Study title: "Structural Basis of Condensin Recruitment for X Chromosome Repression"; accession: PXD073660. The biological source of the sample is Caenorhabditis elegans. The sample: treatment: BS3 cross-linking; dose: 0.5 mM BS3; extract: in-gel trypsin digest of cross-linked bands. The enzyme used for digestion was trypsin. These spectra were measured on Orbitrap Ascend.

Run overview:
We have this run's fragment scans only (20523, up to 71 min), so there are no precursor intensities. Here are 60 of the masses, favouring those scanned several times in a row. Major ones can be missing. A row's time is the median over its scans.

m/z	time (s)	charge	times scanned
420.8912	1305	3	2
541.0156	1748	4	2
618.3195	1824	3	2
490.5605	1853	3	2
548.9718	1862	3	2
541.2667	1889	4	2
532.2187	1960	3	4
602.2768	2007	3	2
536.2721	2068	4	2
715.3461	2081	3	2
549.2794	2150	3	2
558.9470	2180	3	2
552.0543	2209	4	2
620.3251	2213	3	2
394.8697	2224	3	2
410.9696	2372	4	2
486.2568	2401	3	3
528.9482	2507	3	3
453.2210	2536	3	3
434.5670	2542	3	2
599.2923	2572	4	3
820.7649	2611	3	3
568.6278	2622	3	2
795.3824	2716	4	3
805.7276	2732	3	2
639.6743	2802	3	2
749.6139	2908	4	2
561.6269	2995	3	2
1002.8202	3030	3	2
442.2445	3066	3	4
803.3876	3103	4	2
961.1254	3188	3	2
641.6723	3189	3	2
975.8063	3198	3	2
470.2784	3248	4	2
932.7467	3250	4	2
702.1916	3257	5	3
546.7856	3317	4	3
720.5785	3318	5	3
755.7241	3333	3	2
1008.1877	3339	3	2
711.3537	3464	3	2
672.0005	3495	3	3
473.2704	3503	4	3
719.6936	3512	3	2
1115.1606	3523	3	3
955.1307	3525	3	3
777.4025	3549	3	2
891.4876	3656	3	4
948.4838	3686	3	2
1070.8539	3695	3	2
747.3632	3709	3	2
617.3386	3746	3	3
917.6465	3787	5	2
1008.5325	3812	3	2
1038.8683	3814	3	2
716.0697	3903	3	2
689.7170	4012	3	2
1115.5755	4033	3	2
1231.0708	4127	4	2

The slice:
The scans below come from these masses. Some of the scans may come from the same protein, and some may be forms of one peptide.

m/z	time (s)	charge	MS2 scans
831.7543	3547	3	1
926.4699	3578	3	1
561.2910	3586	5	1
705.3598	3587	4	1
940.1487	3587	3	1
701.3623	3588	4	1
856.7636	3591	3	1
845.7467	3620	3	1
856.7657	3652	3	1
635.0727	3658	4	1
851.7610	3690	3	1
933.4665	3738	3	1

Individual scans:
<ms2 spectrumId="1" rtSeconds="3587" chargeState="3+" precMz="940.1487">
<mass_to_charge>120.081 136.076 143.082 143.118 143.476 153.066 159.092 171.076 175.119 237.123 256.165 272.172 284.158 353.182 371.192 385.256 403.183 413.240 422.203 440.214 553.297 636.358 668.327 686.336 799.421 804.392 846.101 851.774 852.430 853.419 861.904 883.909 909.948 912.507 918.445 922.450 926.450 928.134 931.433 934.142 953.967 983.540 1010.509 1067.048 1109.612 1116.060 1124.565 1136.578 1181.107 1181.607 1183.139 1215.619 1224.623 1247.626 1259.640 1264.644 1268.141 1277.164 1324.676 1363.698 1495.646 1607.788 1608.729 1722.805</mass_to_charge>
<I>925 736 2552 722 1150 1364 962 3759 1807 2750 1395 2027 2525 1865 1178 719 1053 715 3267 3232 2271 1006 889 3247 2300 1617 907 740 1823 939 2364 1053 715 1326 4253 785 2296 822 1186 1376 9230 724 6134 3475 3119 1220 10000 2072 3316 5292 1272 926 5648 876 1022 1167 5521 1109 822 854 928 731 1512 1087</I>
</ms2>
Best candidate: [Acetyl]-AGLSSIDLLALDEDVQGQVSESHKHK
Confidence: 85%
Next best: -
From: Zinc finger protein sdc-3 (sdc-3, P34706)
Matched peaks: {"1124.565": "y20²⁺", "953.967": "y17²⁺", "1010.509": "y18²⁺", "1224.623": "y22²⁺", "1268.141": "b24²⁺", "1181.607": "y21²⁺ 13C", "918.445": "y16²⁺", "171.076": "b2", "1067.048": "y19²⁺", "1181.107": "y21²⁺", "686.336": "b7", "440.214": "b5-H2O", "143.082": "a2", "284.158": "b3", "861.904": "y15²⁺", "799.421": "b8", "553.297": "b6-H2O", "1136.578": "y10", "353.182": "b4-H2O", "852.430": "y7", "804.392": "y14²⁺", "256.165": "a3", "934.142": "precursor-H2O³⁺", "153.066": "b2-H2O", "912.507": "b9", "1116.060": "y20-NH3²⁺", "371.192": "b4", "1264.644": "y11", "1722.805": "y15", "403.183": "internal SSID", "636.358": "y5", "1215.619": "y22-H2O²⁺", "668.327": "b7-H2O", "1247.626": "y11-NH3", "1363.698": "y12", "1324.676": "y24²⁺", "1607.788": "y14", "983.540": "b10", "413.240": "internal DLLA"}

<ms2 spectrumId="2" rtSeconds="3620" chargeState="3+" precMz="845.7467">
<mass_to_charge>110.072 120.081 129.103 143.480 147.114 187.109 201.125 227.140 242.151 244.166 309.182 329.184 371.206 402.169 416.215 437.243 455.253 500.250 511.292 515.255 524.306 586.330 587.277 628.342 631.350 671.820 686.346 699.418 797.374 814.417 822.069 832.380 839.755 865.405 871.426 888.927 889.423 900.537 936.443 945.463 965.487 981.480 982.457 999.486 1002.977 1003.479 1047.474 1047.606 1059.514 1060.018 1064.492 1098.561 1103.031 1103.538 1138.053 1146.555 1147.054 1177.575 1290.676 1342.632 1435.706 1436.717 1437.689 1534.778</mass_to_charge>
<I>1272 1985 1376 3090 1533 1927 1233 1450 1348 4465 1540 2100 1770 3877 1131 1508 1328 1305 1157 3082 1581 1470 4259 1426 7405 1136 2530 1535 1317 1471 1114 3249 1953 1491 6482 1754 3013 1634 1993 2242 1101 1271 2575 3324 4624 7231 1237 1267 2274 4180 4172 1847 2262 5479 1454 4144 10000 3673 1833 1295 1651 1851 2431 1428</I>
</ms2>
Best candidate: AGLSSIDLLALDEDVQGQVSESHK with an aluminium ion in place of three protons (+23.958 Da); the site is not settled
Confidence: 90%
Next best: -
From: Zinc finger protein sdc-3 (sdc-3, P34706)
Matched peaks: {"871.426": "y8", "587.277": "y5", "999.486": "y9", "982.457": "y9-NH3", "686.346": "y6", "1437.689": "b14", "329.184": "b4", "1098.561": "y10", "371.206": "y3", "147.114": "y1", "814.417": "y7", "129.103": "y1-H2O", "242.151": "b3", "500.250": "y4", "1342.632": "y12", "110.072": "imm H", "981.480": "y9-H2O", "511.292": "b6-H2O", "671.820": "y12²⁺", "416.215": "b5", "822.069": "y23³⁺", "965.487": "b10"}

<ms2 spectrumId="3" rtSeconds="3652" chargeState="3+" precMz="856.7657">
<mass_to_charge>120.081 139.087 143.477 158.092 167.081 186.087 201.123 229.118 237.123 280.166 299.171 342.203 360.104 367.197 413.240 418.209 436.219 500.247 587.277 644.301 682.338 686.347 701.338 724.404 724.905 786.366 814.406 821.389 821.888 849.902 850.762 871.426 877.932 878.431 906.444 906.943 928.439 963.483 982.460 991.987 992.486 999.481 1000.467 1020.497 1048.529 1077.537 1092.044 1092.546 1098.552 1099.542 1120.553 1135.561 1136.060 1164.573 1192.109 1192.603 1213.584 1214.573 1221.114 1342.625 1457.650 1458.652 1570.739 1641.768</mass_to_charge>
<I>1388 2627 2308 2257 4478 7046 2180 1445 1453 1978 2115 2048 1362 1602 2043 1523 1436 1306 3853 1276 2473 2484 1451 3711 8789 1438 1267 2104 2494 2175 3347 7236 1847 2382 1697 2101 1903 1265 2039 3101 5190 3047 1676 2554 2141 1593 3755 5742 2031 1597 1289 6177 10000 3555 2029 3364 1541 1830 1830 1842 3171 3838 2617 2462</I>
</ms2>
Best candidate: unassigned

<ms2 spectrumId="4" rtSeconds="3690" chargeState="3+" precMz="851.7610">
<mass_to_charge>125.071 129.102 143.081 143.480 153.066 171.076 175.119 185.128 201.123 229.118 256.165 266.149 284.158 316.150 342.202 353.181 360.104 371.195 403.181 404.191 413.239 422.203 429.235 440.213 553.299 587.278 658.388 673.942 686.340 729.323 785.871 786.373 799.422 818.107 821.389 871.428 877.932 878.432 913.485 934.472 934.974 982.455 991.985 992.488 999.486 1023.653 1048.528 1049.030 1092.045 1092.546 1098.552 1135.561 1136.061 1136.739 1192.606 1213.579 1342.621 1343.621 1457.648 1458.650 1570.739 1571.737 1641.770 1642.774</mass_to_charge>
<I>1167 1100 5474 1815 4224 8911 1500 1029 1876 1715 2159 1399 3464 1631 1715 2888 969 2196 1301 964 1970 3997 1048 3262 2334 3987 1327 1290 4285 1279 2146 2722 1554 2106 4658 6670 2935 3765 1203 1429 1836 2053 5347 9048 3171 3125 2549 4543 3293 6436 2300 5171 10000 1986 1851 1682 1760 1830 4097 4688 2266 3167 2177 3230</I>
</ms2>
Against scan 1, the neutral mass is about 265.16 Da lighter. Recurring here: scan 1's b2, b3, b4, b7 and b8. Shifted by that mass: that scan's y7 to 587.278 (y5 here), y10 to 871.428 (y8 here), y11 to 999.486 (y9 here), y12 to 1098.552 (y10 here), y14 to 1342.621 (y12 here).
Best candidate: [Acetyl]-AGLSSIDLLALDEDVQGQVSESHK
Confidence: 70%
Next best: -
From: Zinc finger protein sdc-3 (sdc-3, P34706), if the peptide is right
Matched peaks: {"1136.061": "y21²⁺ 13C", "992.488": "y18²⁺ 13C", "171.076": "b2", "871.428": "y8", "1092.546": "y20²⁺ 13C", "143.081": "a2", "991.985": "y18²⁺", "1135.561": "y21²⁺", "1458.650": "y13 13C", "821.389": "y15²⁺", "1049.030": "y19²⁺ 13C", "686.340": "b7", "153.066": "b2-H2O", "1457.648": "y13", "587.278": "y5", "878.432": "y16²⁺ 13C", "284.158": "b3", "1092.045": "y20²⁺", "440.213": "b5-H2O", "1642.774": "y15 13C", "999.486": "y9", "1571.737": "y14 13C", "877.932": "y16²⁺", "353.181": "b4-H2O", "786.373": "y14²⁺ 13C", "1048.528": "y19²⁺", "553.299": "b6-H2O", "1098.552": "y10", "1570.739": "y14", "371.195": "b4", "1641.770": "y15", "256.165": "a3", "785.871": "y14²⁺", "982.455": "y9-NH3", "413.239": "internal DLLA", "201.123": "internal LS", "934.974": "y17²⁺ 13C", "1343.621": "y12 13C", "1342.621": "y12", "229.118": "internal ID", "342.202": "internal IDL", "1213.579": "y11", "316.150": "internal SID", "799.422": "b8", "934.472": "y17²⁺", "266.149": "b3-H2O", "403.181": "internal SSID", "729.323": "y13²⁺", "129.102": "y1-H2O", "429.235": "internal SIDL", "185.128": "internal LA", "360.104": "internal DED"}

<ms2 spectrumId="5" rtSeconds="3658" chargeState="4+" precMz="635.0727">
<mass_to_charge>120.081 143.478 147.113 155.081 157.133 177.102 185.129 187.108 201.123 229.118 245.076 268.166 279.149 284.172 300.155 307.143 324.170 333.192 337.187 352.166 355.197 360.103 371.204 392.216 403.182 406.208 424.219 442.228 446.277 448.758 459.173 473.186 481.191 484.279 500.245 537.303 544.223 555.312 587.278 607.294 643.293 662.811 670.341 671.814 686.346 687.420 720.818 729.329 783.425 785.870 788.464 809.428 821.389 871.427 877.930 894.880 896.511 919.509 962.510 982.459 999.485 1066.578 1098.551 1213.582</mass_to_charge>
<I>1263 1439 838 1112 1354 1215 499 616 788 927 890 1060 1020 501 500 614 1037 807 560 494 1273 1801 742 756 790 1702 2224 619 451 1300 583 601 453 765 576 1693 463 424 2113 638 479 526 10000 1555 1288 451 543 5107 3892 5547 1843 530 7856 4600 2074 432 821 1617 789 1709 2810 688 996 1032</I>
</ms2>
Relative to scan 2, the neutral mass is about 2.04 Da heavier. Recurring here: that scan's y3, y4, y5, y6, y8, y9, y10 and y12²⁺.
Best candidate: [Delta:H(2)C(2)]-AGLSSIDLLALDEDVQGQVSESHK
Confidence: 85%
Next best: -
From: Zinc finger protein sdc-3 (sdc-3, P34706)
Matched peaks: {"670.341": "b7", "821.389": "y15²⁺", "785.870": "y14²⁺", "729.329": "y13²⁺", "871.427": "y8", "783.425": "b8", "999.485": "y9", "424.219": "b5-H2O", "587.278": "y5", "877.930": "y16²⁺", "360.103": "internal DED", "982.459": "y9-NH3", "537.303": "b6-H2O", "671.814": "y12²⁺", "157.133": "internal LA-CO", "686.346": "y6", "355.197": "b4", "177.102": "y3-H2O²⁺", "155.081": "b2", "268.166": "b3", "1213.582": "y11", "1098.551": "y10", "229.118": "internal ID", "245.076": "internal DE", "147.113": "y1", "896.511": "b9", "403.182": "internal SSID", "201.123": "internal LS", "371.204": "y3", "607.294": "y11²⁺", "442.228": "b5", "187.108": "internal VS", "473.186": "internal LDED", "459.173": "internal DEDV", "500.245": "y4", "337.187": "b4-H2O", "720.818": "y13-NH3²⁺", "662.811": "y12-H2O²⁺", "284.172": "y2", "300.155": "internal ALD", "185.129": "internal LA", "555.312": "b6"}

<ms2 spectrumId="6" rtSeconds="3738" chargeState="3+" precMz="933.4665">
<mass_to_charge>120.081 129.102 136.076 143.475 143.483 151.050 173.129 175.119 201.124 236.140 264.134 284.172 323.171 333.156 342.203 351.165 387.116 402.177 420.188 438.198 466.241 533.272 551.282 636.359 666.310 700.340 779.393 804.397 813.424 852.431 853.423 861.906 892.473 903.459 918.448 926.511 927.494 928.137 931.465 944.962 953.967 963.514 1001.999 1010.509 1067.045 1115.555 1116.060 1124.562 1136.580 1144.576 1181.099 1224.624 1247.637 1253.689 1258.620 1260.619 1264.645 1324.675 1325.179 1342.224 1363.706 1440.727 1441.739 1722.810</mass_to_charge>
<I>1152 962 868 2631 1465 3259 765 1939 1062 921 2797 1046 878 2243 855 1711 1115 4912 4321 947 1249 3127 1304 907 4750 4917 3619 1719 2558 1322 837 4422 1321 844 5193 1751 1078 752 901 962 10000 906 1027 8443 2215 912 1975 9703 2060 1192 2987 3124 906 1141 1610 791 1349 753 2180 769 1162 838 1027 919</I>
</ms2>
Best candidate: no peptide assigned

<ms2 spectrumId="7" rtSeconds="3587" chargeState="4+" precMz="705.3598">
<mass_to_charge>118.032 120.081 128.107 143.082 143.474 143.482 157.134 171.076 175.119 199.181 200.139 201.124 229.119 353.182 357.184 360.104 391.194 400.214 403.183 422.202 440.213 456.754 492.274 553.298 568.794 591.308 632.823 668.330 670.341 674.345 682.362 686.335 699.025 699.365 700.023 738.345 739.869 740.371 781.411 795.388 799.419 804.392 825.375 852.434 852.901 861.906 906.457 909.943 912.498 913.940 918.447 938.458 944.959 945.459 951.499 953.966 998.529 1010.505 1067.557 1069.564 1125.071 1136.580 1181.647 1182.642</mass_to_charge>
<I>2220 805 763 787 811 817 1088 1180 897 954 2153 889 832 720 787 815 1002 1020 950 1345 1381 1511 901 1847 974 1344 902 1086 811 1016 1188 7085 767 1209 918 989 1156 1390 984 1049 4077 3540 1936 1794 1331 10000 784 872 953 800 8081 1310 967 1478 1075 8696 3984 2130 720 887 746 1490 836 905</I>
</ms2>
Best candidate: [Acetyl]-AGLSSIDLLALDEDVQGQVSESHKHK
Confidence: 45%
Next best: -
From: Zinc finger protein sdc-3 (sdc-3, P34706), if the peptide is right
Matched peaks: {"861.906": "y15²⁺", "953.966": "y17²⁺", "918.447": "y16²⁺", "686.335": "b7", "799.419": "b8", "804.392": "y14²⁺", "1010.505": "y18²⁺", "553.298": "b6-H2O", "852.434": "y7", "1136.580": "y10", "945.459": "y17-NH3²⁺", "740.371": "y13²⁺ 13C", "440.213": "b5-H2O", "852.901": "y15-H2O²⁺", "682.362": "y12²⁺", "171.076": "b2", "739.869": "y13²⁺", "668.330": "b7-H2O", "951.499": "y8", "795.388": "y14-H2O²⁺", "781.411": "b8-H2O", "568.794": "y10²⁺", "944.959": "y17-H2O²⁺", "912.498": "b9", "403.183": "internal SSID", "632.823": "y11²⁺", "201.124": "internal LS", "229.119": "internal ID", "360.104": "internal DED", "143.082": "a2", "353.182": "b4-H2O"}

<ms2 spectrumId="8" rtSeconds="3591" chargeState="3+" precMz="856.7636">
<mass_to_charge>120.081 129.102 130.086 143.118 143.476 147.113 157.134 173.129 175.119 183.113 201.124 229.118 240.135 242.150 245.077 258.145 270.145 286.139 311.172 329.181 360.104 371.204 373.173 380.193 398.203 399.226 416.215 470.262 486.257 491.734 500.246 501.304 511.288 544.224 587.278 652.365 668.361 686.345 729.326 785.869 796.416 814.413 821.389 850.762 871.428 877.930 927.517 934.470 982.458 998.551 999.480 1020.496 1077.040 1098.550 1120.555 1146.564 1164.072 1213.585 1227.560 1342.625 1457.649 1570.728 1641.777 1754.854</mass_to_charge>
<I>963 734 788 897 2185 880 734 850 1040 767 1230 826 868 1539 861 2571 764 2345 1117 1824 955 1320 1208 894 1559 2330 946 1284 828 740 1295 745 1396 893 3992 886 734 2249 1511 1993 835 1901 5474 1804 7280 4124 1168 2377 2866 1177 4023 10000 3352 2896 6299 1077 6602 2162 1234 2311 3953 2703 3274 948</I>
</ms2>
Relative to scan 5, the neutral mass is about 31.01 Da heavier. The peaks in common include scan 5's y8, y9, y10, y11, y13²⁺, y14²⁺, y15²⁺ and y16²⁺. Moved by the same mass: that scan's b9 to 927.517.
Best candidate: AGLSSID[Carbamidomethyl]LLALDEDVQGQVSESHK
Confidence: 90%
Next best: -
From: Zinc finger protein sdc-3 (sdc-3, P34706)
Matched peaks: {"1020.496": "y18²⁺", "871.428": "y8", "1164.072": "y21²⁺", "1120.555": "y20²⁺", "821.389": "y15²⁺", "877.930": "y16²⁺", "999.480": "y9", "587.278": "y5", "1457.649": "y13", "1077.040": "y19²⁺", "1641.777": "y15", "1098.550": "y10", "982.458": "y9-NH3", "1570.728": "y14", "258.145": "internal GLS", "934.470": "y17²⁺", "286.139": "internal ID[Carbamidomethyl]", "399.226": "internal ID[Carbamidomethyl]L", "1342.625": "y12", "686.345": "y6", "1213.585": "y11", "785.869": "y14²⁺", "814.413": "y7", "329.181": "b4", "850.762": "precursor-H2O³⁺", "398.203": "b5-H2O", "242.150": "b3", "729.326": "y13²⁺", "511.288": "b6-H2O", "371.204": "y3", "500.246": "y4", "470.262": "internal D[Carbamidomethyl]LLA", "201.124": "internal LS", "373.173": "internal SID[Carbamidomethyl]", "998.551": "b10", "927.517": "b9", "311.172": "b4-H2O", "360.104": "internal DED", "416.215": "b5", "147.113": "y1", "240.135": "internal GLS-H2O", "245.077": "internal DE", "173.129": "internal LS-CO", "796.416": "b8-H2O", "486.257": "internal SID[Carbamidomethyl]L", "229.118": "internal LD", "130.086": "y1-NH3", "183.113": "internal LS-H2O", "491.734": "y9-NH3²⁺", "129.102": "y1-H2O"}

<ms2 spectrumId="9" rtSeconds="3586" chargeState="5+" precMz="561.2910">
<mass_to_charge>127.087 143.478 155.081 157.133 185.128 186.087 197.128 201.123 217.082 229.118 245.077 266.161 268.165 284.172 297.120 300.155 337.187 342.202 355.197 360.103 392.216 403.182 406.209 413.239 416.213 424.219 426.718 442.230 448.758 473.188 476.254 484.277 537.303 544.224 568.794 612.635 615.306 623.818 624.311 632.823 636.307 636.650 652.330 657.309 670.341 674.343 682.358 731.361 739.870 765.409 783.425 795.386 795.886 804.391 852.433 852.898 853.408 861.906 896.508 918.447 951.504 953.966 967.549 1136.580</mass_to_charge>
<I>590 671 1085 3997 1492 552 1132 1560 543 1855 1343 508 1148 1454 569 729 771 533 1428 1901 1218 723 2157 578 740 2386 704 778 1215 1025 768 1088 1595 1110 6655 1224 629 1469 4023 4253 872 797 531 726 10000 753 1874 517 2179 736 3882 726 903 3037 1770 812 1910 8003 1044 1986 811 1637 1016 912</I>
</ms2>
Compared with scan 5, the neutral mass is about 265.16 Da heavier. The peaks in common include scan 5's b2, b3, b4, b5, b7, b8, b9 and y2. Shifted by that mass, divided by the ion's charge: scan 5's y5 to 852.433 (y7 here), y6 to 951.504 (y8 here), y8 to 1136.580 (y10 here), y11²⁺ to 739.870 (y13²⁺ here), y12²⁺ to 804.391 (y14²⁺ here).
Best candidate: [Delta:H(2)C(2)]-AGLSSIDLLALDEDVQGQVSESHKHK
Confidence: 85%
Next best: -
From: Zinc finger protein sdc-3 (sdc-3, P34706)
Matched peaks: {"670.341": "b7", "861.906": "y15²⁺", "568.794": "y10²⁺", "632.823": "y11²⁺", "624.311": "y11-NH3²⁺", "157.133": "internal LA-CO", "783.425": "b8", "804.391": "y14²⁺", "424.219": "b5-H2O", "739.870": "y13²⁺", "918.447": "y16²⁺", "360.103": "internal DED", "682.358": "y12²⁺", "229.118": "internal ID", "852.433": "y7", "953.966": "y17²⁺", "537.303": "b6-H2O", "201.123": "internal LS", "185.128": "internal LA", "623.818": "y11-H2O²⁺", "284.172": "y2", "355.197": "b4", "245.077": "internal DE", "612.635": "y16³⁺", "268.165": "b3", "155.081": "b2", "896.508": "b9", "473.188": "internal LDED", "967.549": "b10", "1136.580": "y10", "795.886": "y14-NH3²⁺", "636.307": "y17³⁺", "852.898": "y15-H2O²⁺", "951.504": "y8", "442.230": "b5", "337.187": "b4-H2O", "476.254": "y8²⁺", "300.155": "internal ALD", "795.386": "y14-H2O²⁺", "403.182": "internal SSID", "426.718": "y7²⁺", "127.087": "a2", "413.239": "internal DLLA", "186.087": "internal QG", "217.082": "internal SE", "342.202": "internal IDL", "652.330": "b7-H2O", "731.361": "y13-NH3²⁺", "266.161": "y2-H2O"}

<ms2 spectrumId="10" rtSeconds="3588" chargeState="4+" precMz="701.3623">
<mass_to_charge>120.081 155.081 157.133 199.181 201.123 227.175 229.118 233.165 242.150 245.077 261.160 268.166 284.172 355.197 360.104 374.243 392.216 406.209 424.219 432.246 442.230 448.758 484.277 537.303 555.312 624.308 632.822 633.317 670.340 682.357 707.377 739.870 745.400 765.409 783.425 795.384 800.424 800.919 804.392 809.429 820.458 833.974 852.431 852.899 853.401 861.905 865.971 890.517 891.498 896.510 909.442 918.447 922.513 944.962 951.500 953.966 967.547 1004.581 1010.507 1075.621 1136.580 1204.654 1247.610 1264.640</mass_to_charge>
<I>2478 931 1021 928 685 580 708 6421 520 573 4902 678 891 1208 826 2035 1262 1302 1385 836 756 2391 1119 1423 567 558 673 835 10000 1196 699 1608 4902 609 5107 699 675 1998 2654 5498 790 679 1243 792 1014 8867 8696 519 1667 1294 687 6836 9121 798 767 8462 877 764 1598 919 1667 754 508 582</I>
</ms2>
Same neutral mass as scan 9, in a different charge state and at about the same time. The peaks in common include scan 9's y10, y11²⁺, y12²⁺, y13²⁺, y14²⁺, y15²⁺, y16²⁺ and y17²⁺.
Best candidate: [Delta:H(2)C(2)]-AGLSSIDLLALDEDVQGQVSESHKHK
Confidence: 65%
Next best: -
From: Zinc finger protein sdc-3 (sdc-3, P34706), if the peptide is right
Matched peaks: {"670.340": "b7", "861.905": "y15²⁺", "953.966": "y17²⁺", "918.447": "y16²⁺", "783.425": "b8", "804.392": "y14²⁺", "1136.580": "y10", "739.870": "y13²⁺", "1010.507": "y18²⁺", "537.303": "b6-H2O", "424.219": "b5-H2O", "896.510": "b9", "852.431": "y7", "355.197": "b4", "682.357": "y12²⁺", "853.401": "y15-H2O²⁺ 13C", "155.081": "b2", "199.181": "internal LL-CO", "284.172": "y2", "967.547": "b10", "360.104": "internal DED", "944.962": "y17-H2O²⁺", "852.899": "y15-H2O²⁺", "951.500": "y8", "442.230": "b5", "229.118": "internal ID", "795.384": "y14-H2O²⁺", "909.442": "y16-H2O²⁺", "201.123": "internal LS", "268.166": "b3", "632.822": "y11²⁺", "1264.640": "y11", "227.175": "internal LL", "245.077": "internal DE", "555.312": "b6", "624.308": "y11-NH3²⁺", "1247.610": "y11-NH3"}

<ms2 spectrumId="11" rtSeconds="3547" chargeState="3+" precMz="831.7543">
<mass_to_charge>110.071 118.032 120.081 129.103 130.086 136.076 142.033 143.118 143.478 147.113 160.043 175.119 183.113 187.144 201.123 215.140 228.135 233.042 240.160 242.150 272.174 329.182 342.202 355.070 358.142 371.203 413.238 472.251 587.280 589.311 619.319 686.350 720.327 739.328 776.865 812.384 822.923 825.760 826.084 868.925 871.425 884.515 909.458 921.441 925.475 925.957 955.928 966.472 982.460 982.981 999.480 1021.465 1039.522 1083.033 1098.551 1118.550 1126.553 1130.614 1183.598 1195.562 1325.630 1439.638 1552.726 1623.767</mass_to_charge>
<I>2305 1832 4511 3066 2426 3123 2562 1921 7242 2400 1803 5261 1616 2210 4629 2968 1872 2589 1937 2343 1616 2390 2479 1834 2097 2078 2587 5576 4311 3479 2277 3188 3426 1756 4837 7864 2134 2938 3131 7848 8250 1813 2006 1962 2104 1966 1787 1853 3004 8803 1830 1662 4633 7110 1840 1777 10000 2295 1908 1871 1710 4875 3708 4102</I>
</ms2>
Compared with scan 8, this peptide measures about 75.03 Da lighter. Shared peaks include scan 8's b4, y1, y3, y5, y6, y8, y9 and y10. Shifted by that mass, divided by the ion's charge: scan 8's y18²⁺ to 982.981, y19²⁺ to 1039.522, y20²⁺ to 1083.033, y21²⁺ to 1126.553.
Best candidate: AGLSSIDLLALDED[Dehydrated]VQGQVSESHK
Confidence: 70%
Next best: AGLSSIDLLALD[Dehydrated]EDVQGQVSESHK (10%); AGLSSIDLLALDE[Dehydrated]DVQGQVSESHK (10%)
From: Zinc finger protein sdc-3 (sdc-3, P34706)
Matched peaks (best match): {"1126.553": "y21²⁺", "982.981": "y18²⁺", "871.425": "y8", "812.384": "y15²⁺", "868.925": "y16²⁺", "1083.033": "y20²⁺", "1439.638": "y13", "776.865": "y14²⁺", "1039.522": "y19²⁺", "201.123": "internal LS", "587.280": "y5", "1623.767": "y15", "1552.726": "y14", "720.327": "y13²⁺", "686.350": "y6", "826.084": "precursor-NH3³⁺", "129.103": "y1-H2O", "982.460": "y9-NH3", "825.760": "precursor-H2O³⁺", "413.238": "internal DLLA", "342.202": "internal IDL", "130.086": "y1-NH3", "147.113": "y1", "329.182": "b4", "242.150": "b3", "110.071": "imm H", "925.475": "y17²⁺", "371.203": "y3", "228.135": "internal VQ", "1195.562": "y11", "1098.551": "y10", "999.480": "y9", "183.113": "internal LS-H2O"}

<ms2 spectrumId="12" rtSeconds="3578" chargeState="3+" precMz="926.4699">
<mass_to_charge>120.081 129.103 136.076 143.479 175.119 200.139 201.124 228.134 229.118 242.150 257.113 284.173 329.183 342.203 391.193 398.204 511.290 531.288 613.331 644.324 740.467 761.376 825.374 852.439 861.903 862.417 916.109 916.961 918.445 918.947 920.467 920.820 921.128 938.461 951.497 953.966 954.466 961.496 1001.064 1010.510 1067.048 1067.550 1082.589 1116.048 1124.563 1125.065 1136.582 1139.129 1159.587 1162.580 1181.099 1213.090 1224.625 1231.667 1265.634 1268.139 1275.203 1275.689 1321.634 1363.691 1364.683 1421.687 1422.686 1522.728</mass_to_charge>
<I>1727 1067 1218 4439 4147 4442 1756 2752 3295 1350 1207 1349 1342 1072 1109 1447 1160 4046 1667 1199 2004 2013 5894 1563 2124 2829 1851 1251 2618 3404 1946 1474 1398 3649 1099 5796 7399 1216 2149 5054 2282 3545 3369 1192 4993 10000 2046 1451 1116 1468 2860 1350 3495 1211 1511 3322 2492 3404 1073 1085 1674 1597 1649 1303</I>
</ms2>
Best candidate: AGLSSIDLLALDEDVQGQVSESHKHK picked at isotope +1
Confidence: 80%
Next best: AGLSSIDLLALDEDVQ[Deamidated]GQVSESHKHK (5%)
From: Zinc finger protein sdc-3 (sdc-3, P34706)
Matched peaks (best match): {"1125.065": "y20²⁺ 13C", "954.466": "y17²⁺ 13C", "953.966": "y17²⁺", "1010.510": "y18²⁺", "1124.563": "y20²⁺", "1067.550": "y19²⁺ 13C", "1224.625": "y22²⁺", "918.947": "y16²⁺ 13C", "1268.139": "y23²⁺", "1181.099": "y21²⁺", "918.445": "y16²⁺", "1067.048": "y19²⁺", "861.903": "y15²⁺", "1136.582": "y10", "920.467": "precursor-NH3³⁺", "1364.683": "y12 13C", "852.439": "y7", "398.204": "b5-H2O", "242.150": "b3", "284.173": "y2", "329.183": "b4", "644.324": "b7", "1116.048": "y20-NH3²⁺", "511.290": "b6-H2O", "951.497": "y8", "1363.691": "y12", "342.203": "internal IDL", "129.103": "y1-H2O"}

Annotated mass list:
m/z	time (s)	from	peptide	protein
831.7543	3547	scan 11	AGLSSIDLLALDED[Dehydrated]VQGQVSESHK (site uncertain)	sdc-3
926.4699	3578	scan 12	AGLSSIDLLALDEDVQGQVSESHKHK picked at isotope +1 (uncertain)	sdc-3
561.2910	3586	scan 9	[Delta:H(2)C(2)]-AGLSSIDLLALDEDVQGQVSESHKHK	sdc-3
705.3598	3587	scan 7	[Acetyl]-AGLSSIDLLALDEDVQGQVSESHKHK (only a guess)	sdc-3, if the peptide is right
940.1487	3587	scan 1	[Acetyl]-AGLSSIDLLALDEDVQGQVSESHKHK	sdc-3
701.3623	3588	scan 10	[Delta:H(2)C(2)]-AGLSSIDLLALDEDVQGQVSESHKHK (uncertain)	sdc-3, if the peptide is right
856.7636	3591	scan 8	AGLSSID[Carbamidomethyl]LLALDEDVQGQVSESHK	sdc-3
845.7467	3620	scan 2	AGLSSIDLLALDEDVQGQVSESHK and an aluminium ion in place of three protons (+23.958 Da), position not fixed by the fragments	sdc-3
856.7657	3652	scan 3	unknown	-
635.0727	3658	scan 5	[Delta:H(2)C(2)]-AGLSSIDLLALDEDVQGQVSESHK	sdc-3
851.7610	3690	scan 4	[Acetyl]-AGLSSIDLLALDEDVQGQVSESHK (uncertain)	sdc-3, if the peptide is right
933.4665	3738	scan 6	unknown	-

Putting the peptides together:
- Scans 1, 2, 5, 8, 9, 11 and 12: 2 peptides of Zinc finger protein sdc-3 (sdc-3, P34706). These scans cover residues 2054-2079 of its 2150 residues. Scans 4, 7 and 10 may belong here too.